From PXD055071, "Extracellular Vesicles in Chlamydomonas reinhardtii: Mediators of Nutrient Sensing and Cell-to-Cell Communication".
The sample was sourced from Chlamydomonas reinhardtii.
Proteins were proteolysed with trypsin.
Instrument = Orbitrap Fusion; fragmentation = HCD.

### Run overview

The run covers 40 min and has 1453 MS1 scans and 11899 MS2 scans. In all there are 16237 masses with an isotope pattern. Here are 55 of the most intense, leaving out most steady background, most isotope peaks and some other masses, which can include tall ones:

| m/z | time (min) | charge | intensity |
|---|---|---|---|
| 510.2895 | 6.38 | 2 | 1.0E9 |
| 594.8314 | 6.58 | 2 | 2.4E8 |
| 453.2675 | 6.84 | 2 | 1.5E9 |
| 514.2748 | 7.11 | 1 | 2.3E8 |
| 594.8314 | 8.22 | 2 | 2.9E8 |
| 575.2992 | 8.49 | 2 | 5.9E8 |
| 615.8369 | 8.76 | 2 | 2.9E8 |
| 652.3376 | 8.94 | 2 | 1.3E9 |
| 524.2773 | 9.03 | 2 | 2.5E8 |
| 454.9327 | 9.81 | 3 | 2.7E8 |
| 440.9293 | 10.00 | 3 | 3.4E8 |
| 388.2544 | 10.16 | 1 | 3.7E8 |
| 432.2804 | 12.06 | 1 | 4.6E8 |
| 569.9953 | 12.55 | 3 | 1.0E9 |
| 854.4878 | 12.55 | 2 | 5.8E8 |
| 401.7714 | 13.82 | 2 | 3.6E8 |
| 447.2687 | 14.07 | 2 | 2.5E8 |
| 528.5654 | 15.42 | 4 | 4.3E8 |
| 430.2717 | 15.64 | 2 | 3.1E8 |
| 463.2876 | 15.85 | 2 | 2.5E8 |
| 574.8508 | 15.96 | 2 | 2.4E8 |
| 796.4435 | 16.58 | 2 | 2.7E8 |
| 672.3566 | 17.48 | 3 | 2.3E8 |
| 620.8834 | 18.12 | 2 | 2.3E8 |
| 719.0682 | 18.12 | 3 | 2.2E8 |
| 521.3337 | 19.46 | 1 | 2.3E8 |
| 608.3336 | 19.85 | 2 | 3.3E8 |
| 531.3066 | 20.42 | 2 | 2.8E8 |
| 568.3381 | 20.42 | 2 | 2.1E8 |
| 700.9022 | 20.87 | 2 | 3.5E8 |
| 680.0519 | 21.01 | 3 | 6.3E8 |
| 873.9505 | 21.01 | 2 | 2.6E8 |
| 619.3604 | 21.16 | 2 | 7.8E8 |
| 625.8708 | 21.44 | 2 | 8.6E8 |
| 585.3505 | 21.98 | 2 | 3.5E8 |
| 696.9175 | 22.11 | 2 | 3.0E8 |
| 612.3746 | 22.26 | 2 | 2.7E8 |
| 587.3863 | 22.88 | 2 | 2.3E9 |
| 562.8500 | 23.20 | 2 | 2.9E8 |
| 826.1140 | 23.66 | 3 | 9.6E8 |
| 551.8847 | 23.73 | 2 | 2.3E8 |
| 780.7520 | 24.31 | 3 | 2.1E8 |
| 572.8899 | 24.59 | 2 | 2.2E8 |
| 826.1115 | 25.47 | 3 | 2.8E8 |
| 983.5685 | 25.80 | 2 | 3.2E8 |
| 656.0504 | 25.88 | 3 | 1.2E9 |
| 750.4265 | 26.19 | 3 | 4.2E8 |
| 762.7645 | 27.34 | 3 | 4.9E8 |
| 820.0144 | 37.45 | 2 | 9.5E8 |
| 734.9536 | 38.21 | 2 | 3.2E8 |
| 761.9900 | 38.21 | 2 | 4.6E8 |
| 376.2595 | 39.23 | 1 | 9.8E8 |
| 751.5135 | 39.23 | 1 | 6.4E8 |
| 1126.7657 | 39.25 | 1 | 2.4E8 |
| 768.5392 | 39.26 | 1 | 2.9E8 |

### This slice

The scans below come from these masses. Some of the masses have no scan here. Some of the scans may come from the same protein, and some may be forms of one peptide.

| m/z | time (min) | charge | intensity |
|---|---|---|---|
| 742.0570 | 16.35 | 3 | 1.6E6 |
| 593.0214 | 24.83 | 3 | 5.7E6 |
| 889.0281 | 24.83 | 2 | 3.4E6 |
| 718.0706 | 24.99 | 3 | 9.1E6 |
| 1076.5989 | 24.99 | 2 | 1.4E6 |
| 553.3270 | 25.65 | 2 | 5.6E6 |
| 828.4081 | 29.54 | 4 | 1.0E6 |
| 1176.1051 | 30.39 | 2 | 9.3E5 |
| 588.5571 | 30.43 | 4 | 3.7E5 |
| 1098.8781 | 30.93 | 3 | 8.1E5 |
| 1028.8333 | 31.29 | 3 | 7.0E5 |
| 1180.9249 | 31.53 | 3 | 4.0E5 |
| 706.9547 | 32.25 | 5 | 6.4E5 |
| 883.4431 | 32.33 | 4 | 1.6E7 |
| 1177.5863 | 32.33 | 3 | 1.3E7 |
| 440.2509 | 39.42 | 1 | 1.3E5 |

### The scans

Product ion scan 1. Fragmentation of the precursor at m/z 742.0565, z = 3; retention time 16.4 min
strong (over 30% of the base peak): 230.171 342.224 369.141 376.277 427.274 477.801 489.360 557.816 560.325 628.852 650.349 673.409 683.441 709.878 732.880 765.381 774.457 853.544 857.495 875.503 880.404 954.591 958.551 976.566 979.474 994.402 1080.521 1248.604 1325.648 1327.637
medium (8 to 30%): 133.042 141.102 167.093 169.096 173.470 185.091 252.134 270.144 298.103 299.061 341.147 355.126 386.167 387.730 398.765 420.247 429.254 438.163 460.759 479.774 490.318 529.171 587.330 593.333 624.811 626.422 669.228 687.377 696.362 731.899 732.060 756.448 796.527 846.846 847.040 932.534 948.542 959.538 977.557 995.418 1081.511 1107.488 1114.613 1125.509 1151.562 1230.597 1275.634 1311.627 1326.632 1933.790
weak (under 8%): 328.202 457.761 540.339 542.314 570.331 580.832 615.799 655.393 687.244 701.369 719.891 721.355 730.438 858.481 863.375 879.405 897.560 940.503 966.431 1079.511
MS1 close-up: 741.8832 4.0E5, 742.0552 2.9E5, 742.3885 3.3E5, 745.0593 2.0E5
Top hit: (tmt)-ATGTITTTPATVDDC(cam)NK(tmt)
Chance of being right: 0.99
Could also be: none close
Protein: Uncharacterized protein (CHLRE_09g392867v5, A0A2K3DCH9)
Identified fragments: Imm-C(cam) at 133.042; cleaved tag at 230.171; internal TPA-H2O at 252.134; internal TPA at 270.144; y1 at 376.277; y2 at 490.318; b4-H2O at 542.314; b4 at 560.325; y9-H2O++ at 615.799; y9++ at 624.811; y3 at 650.349; b5-H2O at 655.393; b5 at 673.409; b6-H2O at 756.448; y4 at 765.381; b6 at 774.457; b7-H2O at 857.495; y5-NH3 at 863.375; b7 at 875.503; y5 at 880.404; b8-H2O at 958.551; y6 at 979.474; y7 at 1080.521; y8 at 1151.562; y9-H2O at 1230.597; y9 at 1248.604

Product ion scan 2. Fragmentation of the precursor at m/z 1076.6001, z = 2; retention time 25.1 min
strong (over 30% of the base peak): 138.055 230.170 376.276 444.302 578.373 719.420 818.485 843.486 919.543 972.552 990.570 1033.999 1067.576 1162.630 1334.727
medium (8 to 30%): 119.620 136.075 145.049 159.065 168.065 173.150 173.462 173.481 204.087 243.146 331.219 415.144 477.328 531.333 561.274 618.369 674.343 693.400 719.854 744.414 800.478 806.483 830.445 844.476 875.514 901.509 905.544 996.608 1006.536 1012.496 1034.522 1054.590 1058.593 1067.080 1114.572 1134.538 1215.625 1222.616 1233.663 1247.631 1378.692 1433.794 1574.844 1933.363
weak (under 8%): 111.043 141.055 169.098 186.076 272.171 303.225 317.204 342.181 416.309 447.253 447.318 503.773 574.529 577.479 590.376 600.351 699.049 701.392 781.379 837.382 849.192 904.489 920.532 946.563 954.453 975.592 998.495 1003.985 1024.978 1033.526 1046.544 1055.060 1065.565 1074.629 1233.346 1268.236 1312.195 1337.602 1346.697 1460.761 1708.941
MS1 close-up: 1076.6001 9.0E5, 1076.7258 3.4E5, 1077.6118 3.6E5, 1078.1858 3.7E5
Top hit: (tmt)-TISSTVTAPC(cam)VLDTTK(tmt)
Chance of being right: 0.99
Could also be: none close
Protein: Uncharacterized protein (CHLRE_09g392867v5, A0A2K3DCH9)
Identified fragments: internal AP at 169.098; cleaved tag at 230.170; a1 at 303.225; b1 at 331.219; y1 at 376.276; a2 at 416.309; b2 at 444.302; y2 at 477.328; b3 at 531.333; y3 at 578.373; a4 at 590.376; b4-H2O at 600.351; b4 at 618.369; y4 at 693.400; b5-H2O at 701.392; b5 at 719.420; b6-H2O at 800.478; y5 at 806.483; b6 at 818.485; b7-H2O at 901.509; y6 at 905.544; b7 at 919.543; b8-H2O at 972.552; b8 at 990.570; y7 at 1065.565; parent-H2O++ at 1067.576; y8 at 1162.630; y9 at 1233.663; b10 at 1247.631; y10 at 1334.727; b11 at 1346.697; y11 at 1433.794; b13 at 1574.844

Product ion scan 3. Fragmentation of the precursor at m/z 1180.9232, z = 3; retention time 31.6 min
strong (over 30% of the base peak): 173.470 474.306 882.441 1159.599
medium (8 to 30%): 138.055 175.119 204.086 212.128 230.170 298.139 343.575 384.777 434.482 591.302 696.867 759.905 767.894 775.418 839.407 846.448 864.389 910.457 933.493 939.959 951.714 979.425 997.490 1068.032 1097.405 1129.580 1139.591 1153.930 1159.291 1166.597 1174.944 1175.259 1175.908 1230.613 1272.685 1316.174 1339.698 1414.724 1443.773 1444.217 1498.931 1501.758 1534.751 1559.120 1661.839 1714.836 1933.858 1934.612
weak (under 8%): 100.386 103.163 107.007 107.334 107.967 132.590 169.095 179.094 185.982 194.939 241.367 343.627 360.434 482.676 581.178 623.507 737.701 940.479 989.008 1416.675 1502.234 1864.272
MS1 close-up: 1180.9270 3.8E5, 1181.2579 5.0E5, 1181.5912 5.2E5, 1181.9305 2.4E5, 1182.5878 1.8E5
Top hit: (tmt)-M(ox)YDLAASPAEILAADGATPTK(tmt)DN(deam)C(cam)DSVIR
Chance of being right: 0.80
Could also be: none close
Protein: Uncharacterized protein (CHLRE_09g392867v5, A0A2K3DCH9), if the peptide is right
Identified fragments: y1 at 175.119; cleaved tag at 230.170; internal PAE at 298.139; y4 at 474.306; b3-CH4SO at 591.302; y11++ at 767.894; b5-CH4SO at 775.418; b5 at 839.407; y7 at 864.389; y14++ at 882.441; b6 at 910.457; b7-CH4SO at 933.493; y15++ at 939.959; y8 at 979.425; b7 at 997.490; parent-CH4SO+++ at 1159.599; parent-H2O+++ at 1174.944; parent-NH3+++ at 1175.259; b21-H2O++ at 1272.685; y23++ at 1316.174; y11 at 1534.751

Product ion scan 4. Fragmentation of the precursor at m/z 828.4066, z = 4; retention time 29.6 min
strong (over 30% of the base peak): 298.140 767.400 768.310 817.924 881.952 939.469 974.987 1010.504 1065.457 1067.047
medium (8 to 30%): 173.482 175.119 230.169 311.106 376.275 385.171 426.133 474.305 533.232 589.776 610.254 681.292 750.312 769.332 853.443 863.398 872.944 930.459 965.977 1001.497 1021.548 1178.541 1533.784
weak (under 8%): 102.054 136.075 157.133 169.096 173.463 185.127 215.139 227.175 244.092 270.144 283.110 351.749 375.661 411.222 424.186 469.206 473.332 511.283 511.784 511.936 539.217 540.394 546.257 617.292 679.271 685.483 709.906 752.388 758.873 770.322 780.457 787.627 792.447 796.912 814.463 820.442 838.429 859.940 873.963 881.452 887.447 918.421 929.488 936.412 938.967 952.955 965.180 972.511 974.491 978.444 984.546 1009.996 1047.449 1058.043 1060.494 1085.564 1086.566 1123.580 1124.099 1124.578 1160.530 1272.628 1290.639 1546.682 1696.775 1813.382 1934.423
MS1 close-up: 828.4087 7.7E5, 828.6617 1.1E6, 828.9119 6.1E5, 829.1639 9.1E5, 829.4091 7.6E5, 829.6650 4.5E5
Top hit: M(ox)YDLAASPAEILAADGATPTK(tmt)DNC(cam)DSVIR
Chance of being right: 0.99
Could also be: none close
Protein: Uncharacterized protein (CHLRE_09g392867v5, A0A2K3DCH9)
Identified fragments: Imm-E at 102.054; Imm-Y at 136.075; internal LA-CO at 157.133; internal PA at 169.096; y1 at 175.119; internal LA at 185.127; internal IL at 227.175; cleaved tag at 230.169; internal ADG at 244.092; internal ATP at 270.144; a2 at 283.110; internal PAE at 298.140; b2 at 311.106; internal SPAE at 385.171; internal PAEI at 411.222; b3 at 426.133; y4 at 474.305; y11+++ at 511.936; b4 at 539.217; b5-CH4SO at 546.257; b5 at 610.254; b6-CH4SO at 617.292; b6 at 681.292; b7-H2O at 750.312; y11++ at 767.400; y12++ at 817.924; y13++ at 853.443; y7 at 863.398; y14-H2O++ at 872.944; y14++ at 881.952; y15-H2O++ at 930.459; b9 at 936.412; y15++ at 939.469; y16-H2O++ at 965.977; y16++ at 974.987; y8 at 978.444; y17-H2O++ at 1001.497; y17++ at 1010.504; b10-H2O at 1047.449; y18-H2O++ at 1058.043; b10 at 1065.457; y18++ at 1067.047; y19++ at 1123.580; b11-H2O at 1160.530; b11 at 1178.541; b23-H2O++ at 1272.628; y11 at 1533.784

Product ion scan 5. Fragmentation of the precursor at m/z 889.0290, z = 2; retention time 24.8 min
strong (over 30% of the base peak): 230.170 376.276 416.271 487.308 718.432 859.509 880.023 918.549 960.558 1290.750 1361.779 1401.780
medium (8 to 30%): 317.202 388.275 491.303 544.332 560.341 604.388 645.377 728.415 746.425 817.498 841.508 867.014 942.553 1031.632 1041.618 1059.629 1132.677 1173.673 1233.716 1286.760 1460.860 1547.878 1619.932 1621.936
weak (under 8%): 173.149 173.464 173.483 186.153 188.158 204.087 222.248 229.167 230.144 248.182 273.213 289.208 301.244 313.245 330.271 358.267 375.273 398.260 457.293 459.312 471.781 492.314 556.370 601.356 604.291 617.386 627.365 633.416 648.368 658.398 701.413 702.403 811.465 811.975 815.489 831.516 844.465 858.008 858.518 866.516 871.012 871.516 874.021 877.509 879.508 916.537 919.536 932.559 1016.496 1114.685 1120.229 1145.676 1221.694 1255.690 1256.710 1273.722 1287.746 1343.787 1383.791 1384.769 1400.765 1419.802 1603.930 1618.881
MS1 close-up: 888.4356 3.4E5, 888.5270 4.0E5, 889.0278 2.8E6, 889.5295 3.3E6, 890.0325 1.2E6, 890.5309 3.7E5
Top hit: (tmt)-SVAGTTLTVNLDK(tmt)
Chance of being right: 0.99
Could also be: none close
Protein: Uncharacterized protein (CHLRE_09g392867v5, A0A2K3DCH9)
Identified fragments: cleaved tag at 230.170; a1 at 289.208; b1 at 317.202; y1-H2O at 358.267; y1 at 376.276; a2 at 388.275; b2-H2O at 398.260; b2 at 416.271; a3 at 459.312; b3 at 487.308; y2 at 491.303; b4 at 544.332; y3 at 604.388; a5 at 617.386; b5-H2O at 627.365; b5 at 645.377; y4 at 718.432; b6-H2O at 728.415; b6 at 746.425; y5 at 817.498; a7 at 831.516; b7 at 859.509; parent-H2O++ at 880.023; y6 at 918.549; a8 at 932.559; b8-H2O at 942.553; b8 at 960.558; y7 at 1031.632; b9-H2O at 1041.618; b9 at 1059.629; y8 at 1132.677; a10 at 1145.676; b10 at 1173.673; y9 at 1233.716; y10-NH3 at 1273.722; b11 at 1286.760; y10 at 1290.750; y11-H2O at 1343.787; y11 at 1361.779; b12 at 1401.780; y12 at 1460.860

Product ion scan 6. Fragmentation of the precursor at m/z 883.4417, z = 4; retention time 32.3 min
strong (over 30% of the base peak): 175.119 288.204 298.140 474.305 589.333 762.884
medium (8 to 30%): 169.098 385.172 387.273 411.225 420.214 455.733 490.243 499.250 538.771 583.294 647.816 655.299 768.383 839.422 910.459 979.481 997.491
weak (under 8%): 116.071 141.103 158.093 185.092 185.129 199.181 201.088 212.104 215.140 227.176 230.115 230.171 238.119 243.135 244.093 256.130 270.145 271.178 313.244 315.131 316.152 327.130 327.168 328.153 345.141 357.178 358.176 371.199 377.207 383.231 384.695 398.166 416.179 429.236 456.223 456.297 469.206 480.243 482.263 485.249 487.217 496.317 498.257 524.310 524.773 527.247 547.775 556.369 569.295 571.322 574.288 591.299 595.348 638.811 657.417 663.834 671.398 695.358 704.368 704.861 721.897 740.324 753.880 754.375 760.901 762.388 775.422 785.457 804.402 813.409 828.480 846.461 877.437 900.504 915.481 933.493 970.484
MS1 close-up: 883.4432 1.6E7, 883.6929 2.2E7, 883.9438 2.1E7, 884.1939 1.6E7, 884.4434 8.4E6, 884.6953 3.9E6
Top hit: (tmt)-M(ox)YDLAASPAEILAADGATPTK(tmt)DNC(triox)DSVIR
Chance of being right: 0.90
Could also be: none close
Protein: Uncharacterized protein (CHLRE_09g392867v5, A0A2K3DCH9)
Identified fragments: internal PA-CO at 141.103; y1-NH3 at 158.093; internal PA at 169.098; y1 at 175.119; internal SP at 185.092; internal LA at 185.129; internal IL-CO at 199.181; internal AE at 201.088; internal AAS-H2O at 212.104; internal EI-CO at 215.140; internal IL at 227.176; internal AAS at 230.115; cleaved tag at 230.171; internal ASP-H2O at 238.119; internal EI at 243.135; internal ADG at 244.093; internal ASP at 256.130; internal ATP at 270.145; y2-NH3 at 271.178; y2 at 288.204; internal PAE at 298.140; internal AADG at 315.131; internal AASP at 327.168; internal DGAT at 345.141; b1 at 377.207; internal SPAE at 385.172; y3 at 387.273; internal PAEI at 411.225; y4-H2O at 456.297; y4 at 474.305; internal PAEIL at 524.310; internal PTK(tmt) at 556.369; y5-H2O at 571.322; y5 at 589.333; b3-CH4SO at 591.299; internal PAEILA at 595.348; b3 at 655.299; internal TPTK(tmt) at 657.417; y9++ at 663.834; internal PTK(tmt)D at 671.398; y6 at 740.324; y11-H2O++ at 753.880; y11-NH3++ at 754.375; y11++ at 762.884; b4 at 768.383; b5-CH4SO at 775.422; y12-H2O++ at 804.402; y12++ at 813.409; b5 at 839.422; b6-CH4SO at 846.461; y14++ at 877.437; b6 at 910.459; b7-CH4SO at 933.493; b7-H2O at 979.481; b7 at 997.491

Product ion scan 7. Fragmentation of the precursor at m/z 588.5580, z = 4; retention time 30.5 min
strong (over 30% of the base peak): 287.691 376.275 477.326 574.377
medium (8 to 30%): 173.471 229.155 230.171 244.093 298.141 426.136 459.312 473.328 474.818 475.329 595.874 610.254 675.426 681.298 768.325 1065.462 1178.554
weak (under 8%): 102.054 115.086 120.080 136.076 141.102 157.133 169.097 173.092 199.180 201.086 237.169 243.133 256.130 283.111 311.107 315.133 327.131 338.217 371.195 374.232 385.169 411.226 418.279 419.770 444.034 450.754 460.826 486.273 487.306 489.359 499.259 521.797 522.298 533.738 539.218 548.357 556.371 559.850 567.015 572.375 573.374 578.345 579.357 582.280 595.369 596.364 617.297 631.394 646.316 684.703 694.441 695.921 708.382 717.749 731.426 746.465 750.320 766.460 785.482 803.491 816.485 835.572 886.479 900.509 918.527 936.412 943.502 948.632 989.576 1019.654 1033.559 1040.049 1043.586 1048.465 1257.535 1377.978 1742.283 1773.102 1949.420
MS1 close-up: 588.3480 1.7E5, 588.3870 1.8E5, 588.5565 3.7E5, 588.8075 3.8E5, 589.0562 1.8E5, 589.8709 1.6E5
Compared with scan 4, the neutral mass is about 959.39 Da lighter. Shared peaks include scan 4's b2, b3, b4, b5, b6, b9, b10 and b11. Moved by the same mass: scan 4's y11 to 574.377 (y3 here).
Top hit: M(ox)YDLAASPAEILAADGATPTK(tmt)
Chance of being right: 0.99
Could also be: none close
Protein: Uncharacterized protein (CHLRE_09g392867v5, A0A2K3DCH9)
Identified fragments: Imm-E at 102.054; Imm-Y at 136.076; internal PA-CO at 141.102; internal PA at 169.097; internal AT at 173.092; internal AE at 201.086; cleaved tag at 230.171; internal EI at 243.133; internal ADG at 244.093; internal ASP at 256.130; a2 at 283.111; y3++ at 287.691; internal PAE at 298.141; b2 at 311.107; internal AADG at 315.133; y4++ at 338.217; internal DLAA at 371.195; y1 at 376.275; internal PAEI at 411.226; b3 at 426.136; y7-H2O++ at 450.754; y2-H2O at 459.312; y2 at 477.326; y8-H2O++ at 486.273; y9-H2O++ at 521.797; y9-H2O++ isotope at 522.298; b4 at 539.218; y3-H2O at 556.371; y3 at 574.377; b5 at 610.254; b6-CH4SO at 617.297; y4 at 675.426; b6 at 681.298; y5 at 746.465; b7-H2O at 750.320; b7 at 768.325; y6-H2O at 785.482; y6 at 803.491; y7-H2O at 900.509; y7 at 918.527; b9 at 936.412; b10 at 1065.462; b11 at 1178.554

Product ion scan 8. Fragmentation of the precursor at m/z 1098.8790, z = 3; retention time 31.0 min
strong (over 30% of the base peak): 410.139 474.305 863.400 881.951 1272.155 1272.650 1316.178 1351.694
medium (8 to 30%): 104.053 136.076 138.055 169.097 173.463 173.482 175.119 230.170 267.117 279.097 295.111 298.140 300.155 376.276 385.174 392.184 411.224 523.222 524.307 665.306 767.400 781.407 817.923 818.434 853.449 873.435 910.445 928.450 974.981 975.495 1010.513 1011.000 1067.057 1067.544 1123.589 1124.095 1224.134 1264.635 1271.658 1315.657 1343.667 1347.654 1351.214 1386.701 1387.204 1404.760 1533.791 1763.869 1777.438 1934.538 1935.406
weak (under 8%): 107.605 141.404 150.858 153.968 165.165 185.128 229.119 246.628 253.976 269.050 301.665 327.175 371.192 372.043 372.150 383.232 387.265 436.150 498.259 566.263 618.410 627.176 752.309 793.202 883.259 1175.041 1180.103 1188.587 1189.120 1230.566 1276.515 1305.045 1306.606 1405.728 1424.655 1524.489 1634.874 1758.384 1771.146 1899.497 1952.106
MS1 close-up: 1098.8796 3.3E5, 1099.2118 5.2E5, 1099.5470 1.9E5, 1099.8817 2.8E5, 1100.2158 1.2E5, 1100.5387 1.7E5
Against scan 4, the neutral mass is about 15.98 Da lighter. The peaks in common include scan 4's y11, y11++, y12++, y13++, y14++, y16++, y17++ and y19++. Moved by the same mass: scan 4's b4 to 523.222.
Top hit: MYDLAASPAEILAADGATPTK(tmt)DNC(cam)DSVIR
Chance of being right: 0.99
Could also be: none close
Protein: Uncharacterized protein (CHLRE_09g392867v5, A0A2K3DCH9)
Identified fragments: Imm-M at 104.053; Imm-Y at 136.076; y1 at 175.119; cleaved tag at 230.170; a2 at 267.117; b2 at 295.111; internal PAE at 298.140; internal DLA at 300.155; internal DLAA at 371.192; internal SPAE at 385.174; internal YDL at 392.184; b3 at 410.139; internal PAEI at 411.224; y4 at 474.305; b4 at 523.222; internal PAEIL at 524.307; y11++ at 767.400; y12++ at 817.923; y13++ at 853.449; y7 at 863.400; y14-NH3++ at 873.435; y14++ at 881.951; y16++ at 974.981; y17++ at 1010.513; y19++ at 1123.589; y19++ isotope at 1124.095; b23-H2O++ at 1264.635; y22++ at 1272.155; y22++ isotope at 1272.650; y23++ at 1315.657; y25++ at 1386.701; y25++ isotope at 1387.204; y11 at 1533.791

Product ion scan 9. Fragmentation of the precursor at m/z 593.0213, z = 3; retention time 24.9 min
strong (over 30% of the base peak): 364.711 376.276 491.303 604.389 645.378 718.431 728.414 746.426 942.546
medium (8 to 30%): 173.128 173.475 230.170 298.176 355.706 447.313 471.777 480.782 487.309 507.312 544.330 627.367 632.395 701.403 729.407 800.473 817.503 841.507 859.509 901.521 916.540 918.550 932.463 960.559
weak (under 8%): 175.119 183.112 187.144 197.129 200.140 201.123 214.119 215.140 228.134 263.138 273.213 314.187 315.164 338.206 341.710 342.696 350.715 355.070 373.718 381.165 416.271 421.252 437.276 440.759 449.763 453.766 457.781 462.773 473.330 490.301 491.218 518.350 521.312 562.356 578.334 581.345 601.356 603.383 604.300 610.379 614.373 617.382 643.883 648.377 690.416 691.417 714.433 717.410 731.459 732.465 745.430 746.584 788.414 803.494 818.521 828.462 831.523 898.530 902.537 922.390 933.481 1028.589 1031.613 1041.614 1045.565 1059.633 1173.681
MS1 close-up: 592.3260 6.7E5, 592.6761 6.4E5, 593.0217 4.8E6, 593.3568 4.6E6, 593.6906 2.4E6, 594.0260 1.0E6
The same neutral mass as scan 5, in a different charge state and at about the same time. Recurring here: scan 5's b8, b9, y1, y2, y3, y4, y5 and y6.
Top hit: (tmt)-SVAGTTLTVNLDK(tmt)
Chance of being right: 0.99
Could also be: none close
Protein: Uncharacterized protein (CHLRE_09g392867v5, A0A2K3DCH9)
Identified fragments: internal TV-CO at 173.128; internal TV-H2O at 183.112; internal TL-CO at 187.144; internal TL-H2O at 197.129; internal NL-CO at 200.140; internal TV at 201.123; internal VN at 214.119; internal TL at 215.140; internal NL at 228.134; cleaved tag at 230.170; internal TVN at 315.164; y4-H2O++ at 350.715; y1 at 376.276; b2 at 416.271; b3 at 487.309; y2 at 491.303; y7-H2O++ at 507.312; b4 at 544.330; y3 at 604.389; a5 at 617.382; b5-H2O at 627.367; b5 at 645.378; y4-NH3 at 701.403; y4 at 718.431; b6-H2O at 728.414; b6 at 746.426; y5-NH3 at 800.473; y5 at 817.503; b7-H2O at 841.507; b7 at 859.509; y6-NH3 at 901.521; y6 at 918.550; b8-H2O at 942.546; b8 at 960.559; b9-H2O at 1041.614; b9 at 1059.633

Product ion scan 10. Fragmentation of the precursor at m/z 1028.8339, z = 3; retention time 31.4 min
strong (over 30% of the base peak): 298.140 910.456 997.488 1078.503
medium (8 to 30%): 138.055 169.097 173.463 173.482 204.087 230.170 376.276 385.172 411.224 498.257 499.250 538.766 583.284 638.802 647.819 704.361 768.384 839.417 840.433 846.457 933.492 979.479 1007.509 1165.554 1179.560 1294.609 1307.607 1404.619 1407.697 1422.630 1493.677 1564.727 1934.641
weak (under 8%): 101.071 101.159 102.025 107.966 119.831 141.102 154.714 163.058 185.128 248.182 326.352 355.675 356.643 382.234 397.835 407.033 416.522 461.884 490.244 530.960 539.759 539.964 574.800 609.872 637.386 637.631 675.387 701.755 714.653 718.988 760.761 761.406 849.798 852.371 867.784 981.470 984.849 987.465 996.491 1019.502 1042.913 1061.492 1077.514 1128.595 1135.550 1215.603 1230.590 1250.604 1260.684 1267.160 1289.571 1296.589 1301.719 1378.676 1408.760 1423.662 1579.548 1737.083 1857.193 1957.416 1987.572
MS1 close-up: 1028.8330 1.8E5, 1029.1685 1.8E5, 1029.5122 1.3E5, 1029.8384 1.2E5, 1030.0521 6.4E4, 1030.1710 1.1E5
Against scan 6, this peptide measures about 446.26 Da lighter. The peaks in common include that scan's b4, b5, b6 and b7. Moved by the same mass, divided by the ion's charge: that scan's y11++ to 539.759 (y7++ here).
Top hit: (tmt)-M(ox)YDLAASPAEILAADGATPTK(tmt)DNC(cam)D
Chance of being right: 0.99
Could also be: none close
Protein: Uncharacterized protein (CHLRE_09g392867v5, A0A2K3DCH9)
Identified fragments: internal PA-CO at 141.102; internal PA at 169.097; internal LA at 185.128; cleaved tag at 230.170; internal PAE at 298.140; internal SPAE at 385.172; internal PAEI at 411.224; y7++ at 539.759; b4 at 768.384; b5 at 839.417; b6-CH4SO at 846.457; b6 at 910.456; b7-CH4SO at 933.492; b7-H2O at 979.479; y6 at 981.470; y17-NH3++ at 987.465; b7 at 997.488; parent-CH4SO+++ at 1007.509; y7-NH3 at 1061.492; y7 at 1078.503; b9 at 1165.554; y8 at 1179.560; y22++ at 1215.603; y9 at 1250.604; b10 at 1294.609; y10 at 1307.607; y11-H2O at 1404.619; b11 at 1407.697; y11 at 1422.630; y12 at 1493.677; y13 at 1564.727

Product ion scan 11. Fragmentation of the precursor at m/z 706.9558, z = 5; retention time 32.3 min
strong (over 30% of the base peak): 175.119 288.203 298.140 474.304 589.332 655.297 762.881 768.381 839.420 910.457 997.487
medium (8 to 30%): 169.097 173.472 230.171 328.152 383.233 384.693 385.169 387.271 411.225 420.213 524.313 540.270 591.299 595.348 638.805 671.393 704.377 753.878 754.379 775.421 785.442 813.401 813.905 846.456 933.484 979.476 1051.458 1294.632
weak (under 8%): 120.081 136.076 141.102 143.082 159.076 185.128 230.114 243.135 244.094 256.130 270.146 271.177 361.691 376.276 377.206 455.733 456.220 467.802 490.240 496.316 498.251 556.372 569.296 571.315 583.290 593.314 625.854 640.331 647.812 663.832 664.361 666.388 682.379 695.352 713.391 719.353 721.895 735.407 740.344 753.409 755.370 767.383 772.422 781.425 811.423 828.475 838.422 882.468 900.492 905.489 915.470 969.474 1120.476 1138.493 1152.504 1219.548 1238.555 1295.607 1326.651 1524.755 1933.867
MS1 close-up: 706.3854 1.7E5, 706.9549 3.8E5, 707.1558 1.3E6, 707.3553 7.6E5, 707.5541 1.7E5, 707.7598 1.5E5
Same neutral mass as scan 6, at another charge and at about the same time. Recurring here: that scan's y1, y2, y3, y4, y5, y9++, y11++ and y12++.
Top hit: (tmt)-M(ox)YDLAASPAEILAADGATPTK(tmt)DNC(triox)DSVIR
Chance of being right: 0.85
Could also be: none close
Protein: Uncharacterized protein (CHLRE_09g392867v5, A0A2K3DCH9)
Identified fragments: Imm-Y at 136.076; internal PA-CO at 141.102; internal AA at 143.082; internal AS at 159.076; internal PA at 169.097; y1 at 175.119; internal LA at 185.128; internal AAS at 230.114; cleaved tag at 230.171; internal EI at 243.135; internal ADG at 244.094; internal ASP at 256.130; internal ATP at 270.146; y2-NH3 at 271.177; y2 at 288.203; internal PAE at 298.140; b1 at 377.206; internal SPAE at 385.169; y3 at 387.271; internal PAEI at 411.225; y4 at 474.304; b2 at 540.270; y5-H2O at 571.315; y5 at 589.332; b3-CH4SO at 591.299; internal PAEILA at 595.348; b3 at 655.297; y9++ at 663.832; internal PTK(tmt)D at 671.393; y11-H2O++ at 753.878; y11-H2O++ isotope at 754.379; y11++ at 762.881; b4 at 768.381; b5-CH4SO at 775.421; internal PTK(tmt)DN at 785.442; a5 at 811.423; y12++ at 813.401; y12++ isotope at 813.905; b5 at 839.420; b6-CH4SO at 846.456; b6 at 910.457; b7-CH4SO at 933.484; b7-H2O at 979.476; b7 at 997.487; b10 at 1294.632; y9 at 1326.651; y11 at 1524.755

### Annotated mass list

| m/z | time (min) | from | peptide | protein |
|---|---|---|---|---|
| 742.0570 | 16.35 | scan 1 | (tmt)-ATGTITTTPATVDDC(cam)NK(tmt) | Uncharacterized protein (A0A2K3DCH9) |
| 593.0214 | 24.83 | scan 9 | (tmt)-SVAGTTLTVNLDK(tmt) | Uncharacterized protein (A0A2K3DCH9) |
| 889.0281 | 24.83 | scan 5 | (tmt)-SVAGTTLTVNLDK(tmt) | Uncharacterized protein (A0A2K3DCH9) |
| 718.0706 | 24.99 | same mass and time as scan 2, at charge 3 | (tmt)-TISSTVTAPC(cam)VLDTTK(tmt) | Uncharacterized protein (A0A2K3DCH9) |
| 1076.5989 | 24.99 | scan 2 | (tmt)-TISSTVTAPC(cam)VLDTTK(tmt) | Uncharacterized protein (A0A2K3DCH9) |
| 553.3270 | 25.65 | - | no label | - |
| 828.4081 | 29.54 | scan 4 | M(ox)YDLAASPAEILAADGATPTK(tmt)DNC(cam)DSVIR | Uncharacterized protein (A0A2K3DCH9) |
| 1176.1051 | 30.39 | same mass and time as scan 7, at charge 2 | M(ox)YDLAASPAEILAADGATPTK(tmt) | Uncharacterized protein (A0A2K3DCH9) |
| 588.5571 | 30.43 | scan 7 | M(ox)YDLAASPAEILAADGATPTK(tmt) | Uncharacterized protein (A0A2K3DCH9) |
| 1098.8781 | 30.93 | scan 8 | MYDLAASPAEILAADGATPTK(tmt)DNC(cam)DSVIR | Uncharacterized protein (A0A2K3DCH9) |
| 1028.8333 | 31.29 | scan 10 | (tmt)-M(ox)YDLAASPAEILAADGATPTK(tmt)DNC(cam)D | Uncharacterized protein (A0A2K3DCH9) |
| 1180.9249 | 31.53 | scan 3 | (tmt)-M(ox)YDLAASPAEILAADGATPTK(tmt)DN(deam)C(cam)DSVIR (uncertain) | Uncharacterized protein (A0A2K3DCH9), if the peptide is right |
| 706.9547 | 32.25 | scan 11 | (tmt)-M(ox)YDLAASPAEILAADGATPTK(tmt)DNC(triox)DSVIR | Uncharacterized protein (A0A2K3DCH9) |
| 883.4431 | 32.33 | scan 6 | (tmt)-M(ox)YDLAASPAEILAADGATPTK(tmt)DNC(triox)DSVIR | Uncharacterized protein (A0A2K3DCH9) |
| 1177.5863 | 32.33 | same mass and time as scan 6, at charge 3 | (tmt)-M(ox)YDLAASPAEILAADGATPTK(tmt)DNC(triox)DSVIR | Uncharacterized protein (A0A2K3DCH9) |
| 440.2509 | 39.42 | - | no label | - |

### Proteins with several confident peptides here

- Scans 1, 2, 4, 5, 6, 7, 8, 9, 10 and 11: 6 peptides of Uncharacterized protein (CHLRE_09g392867v5, A0A2K3DCH9). These scans cover residues 2869-2897, 3009-3025, 3042-3054 and 3141-3156 of its 4389 residues. Scan 3 may belong here too.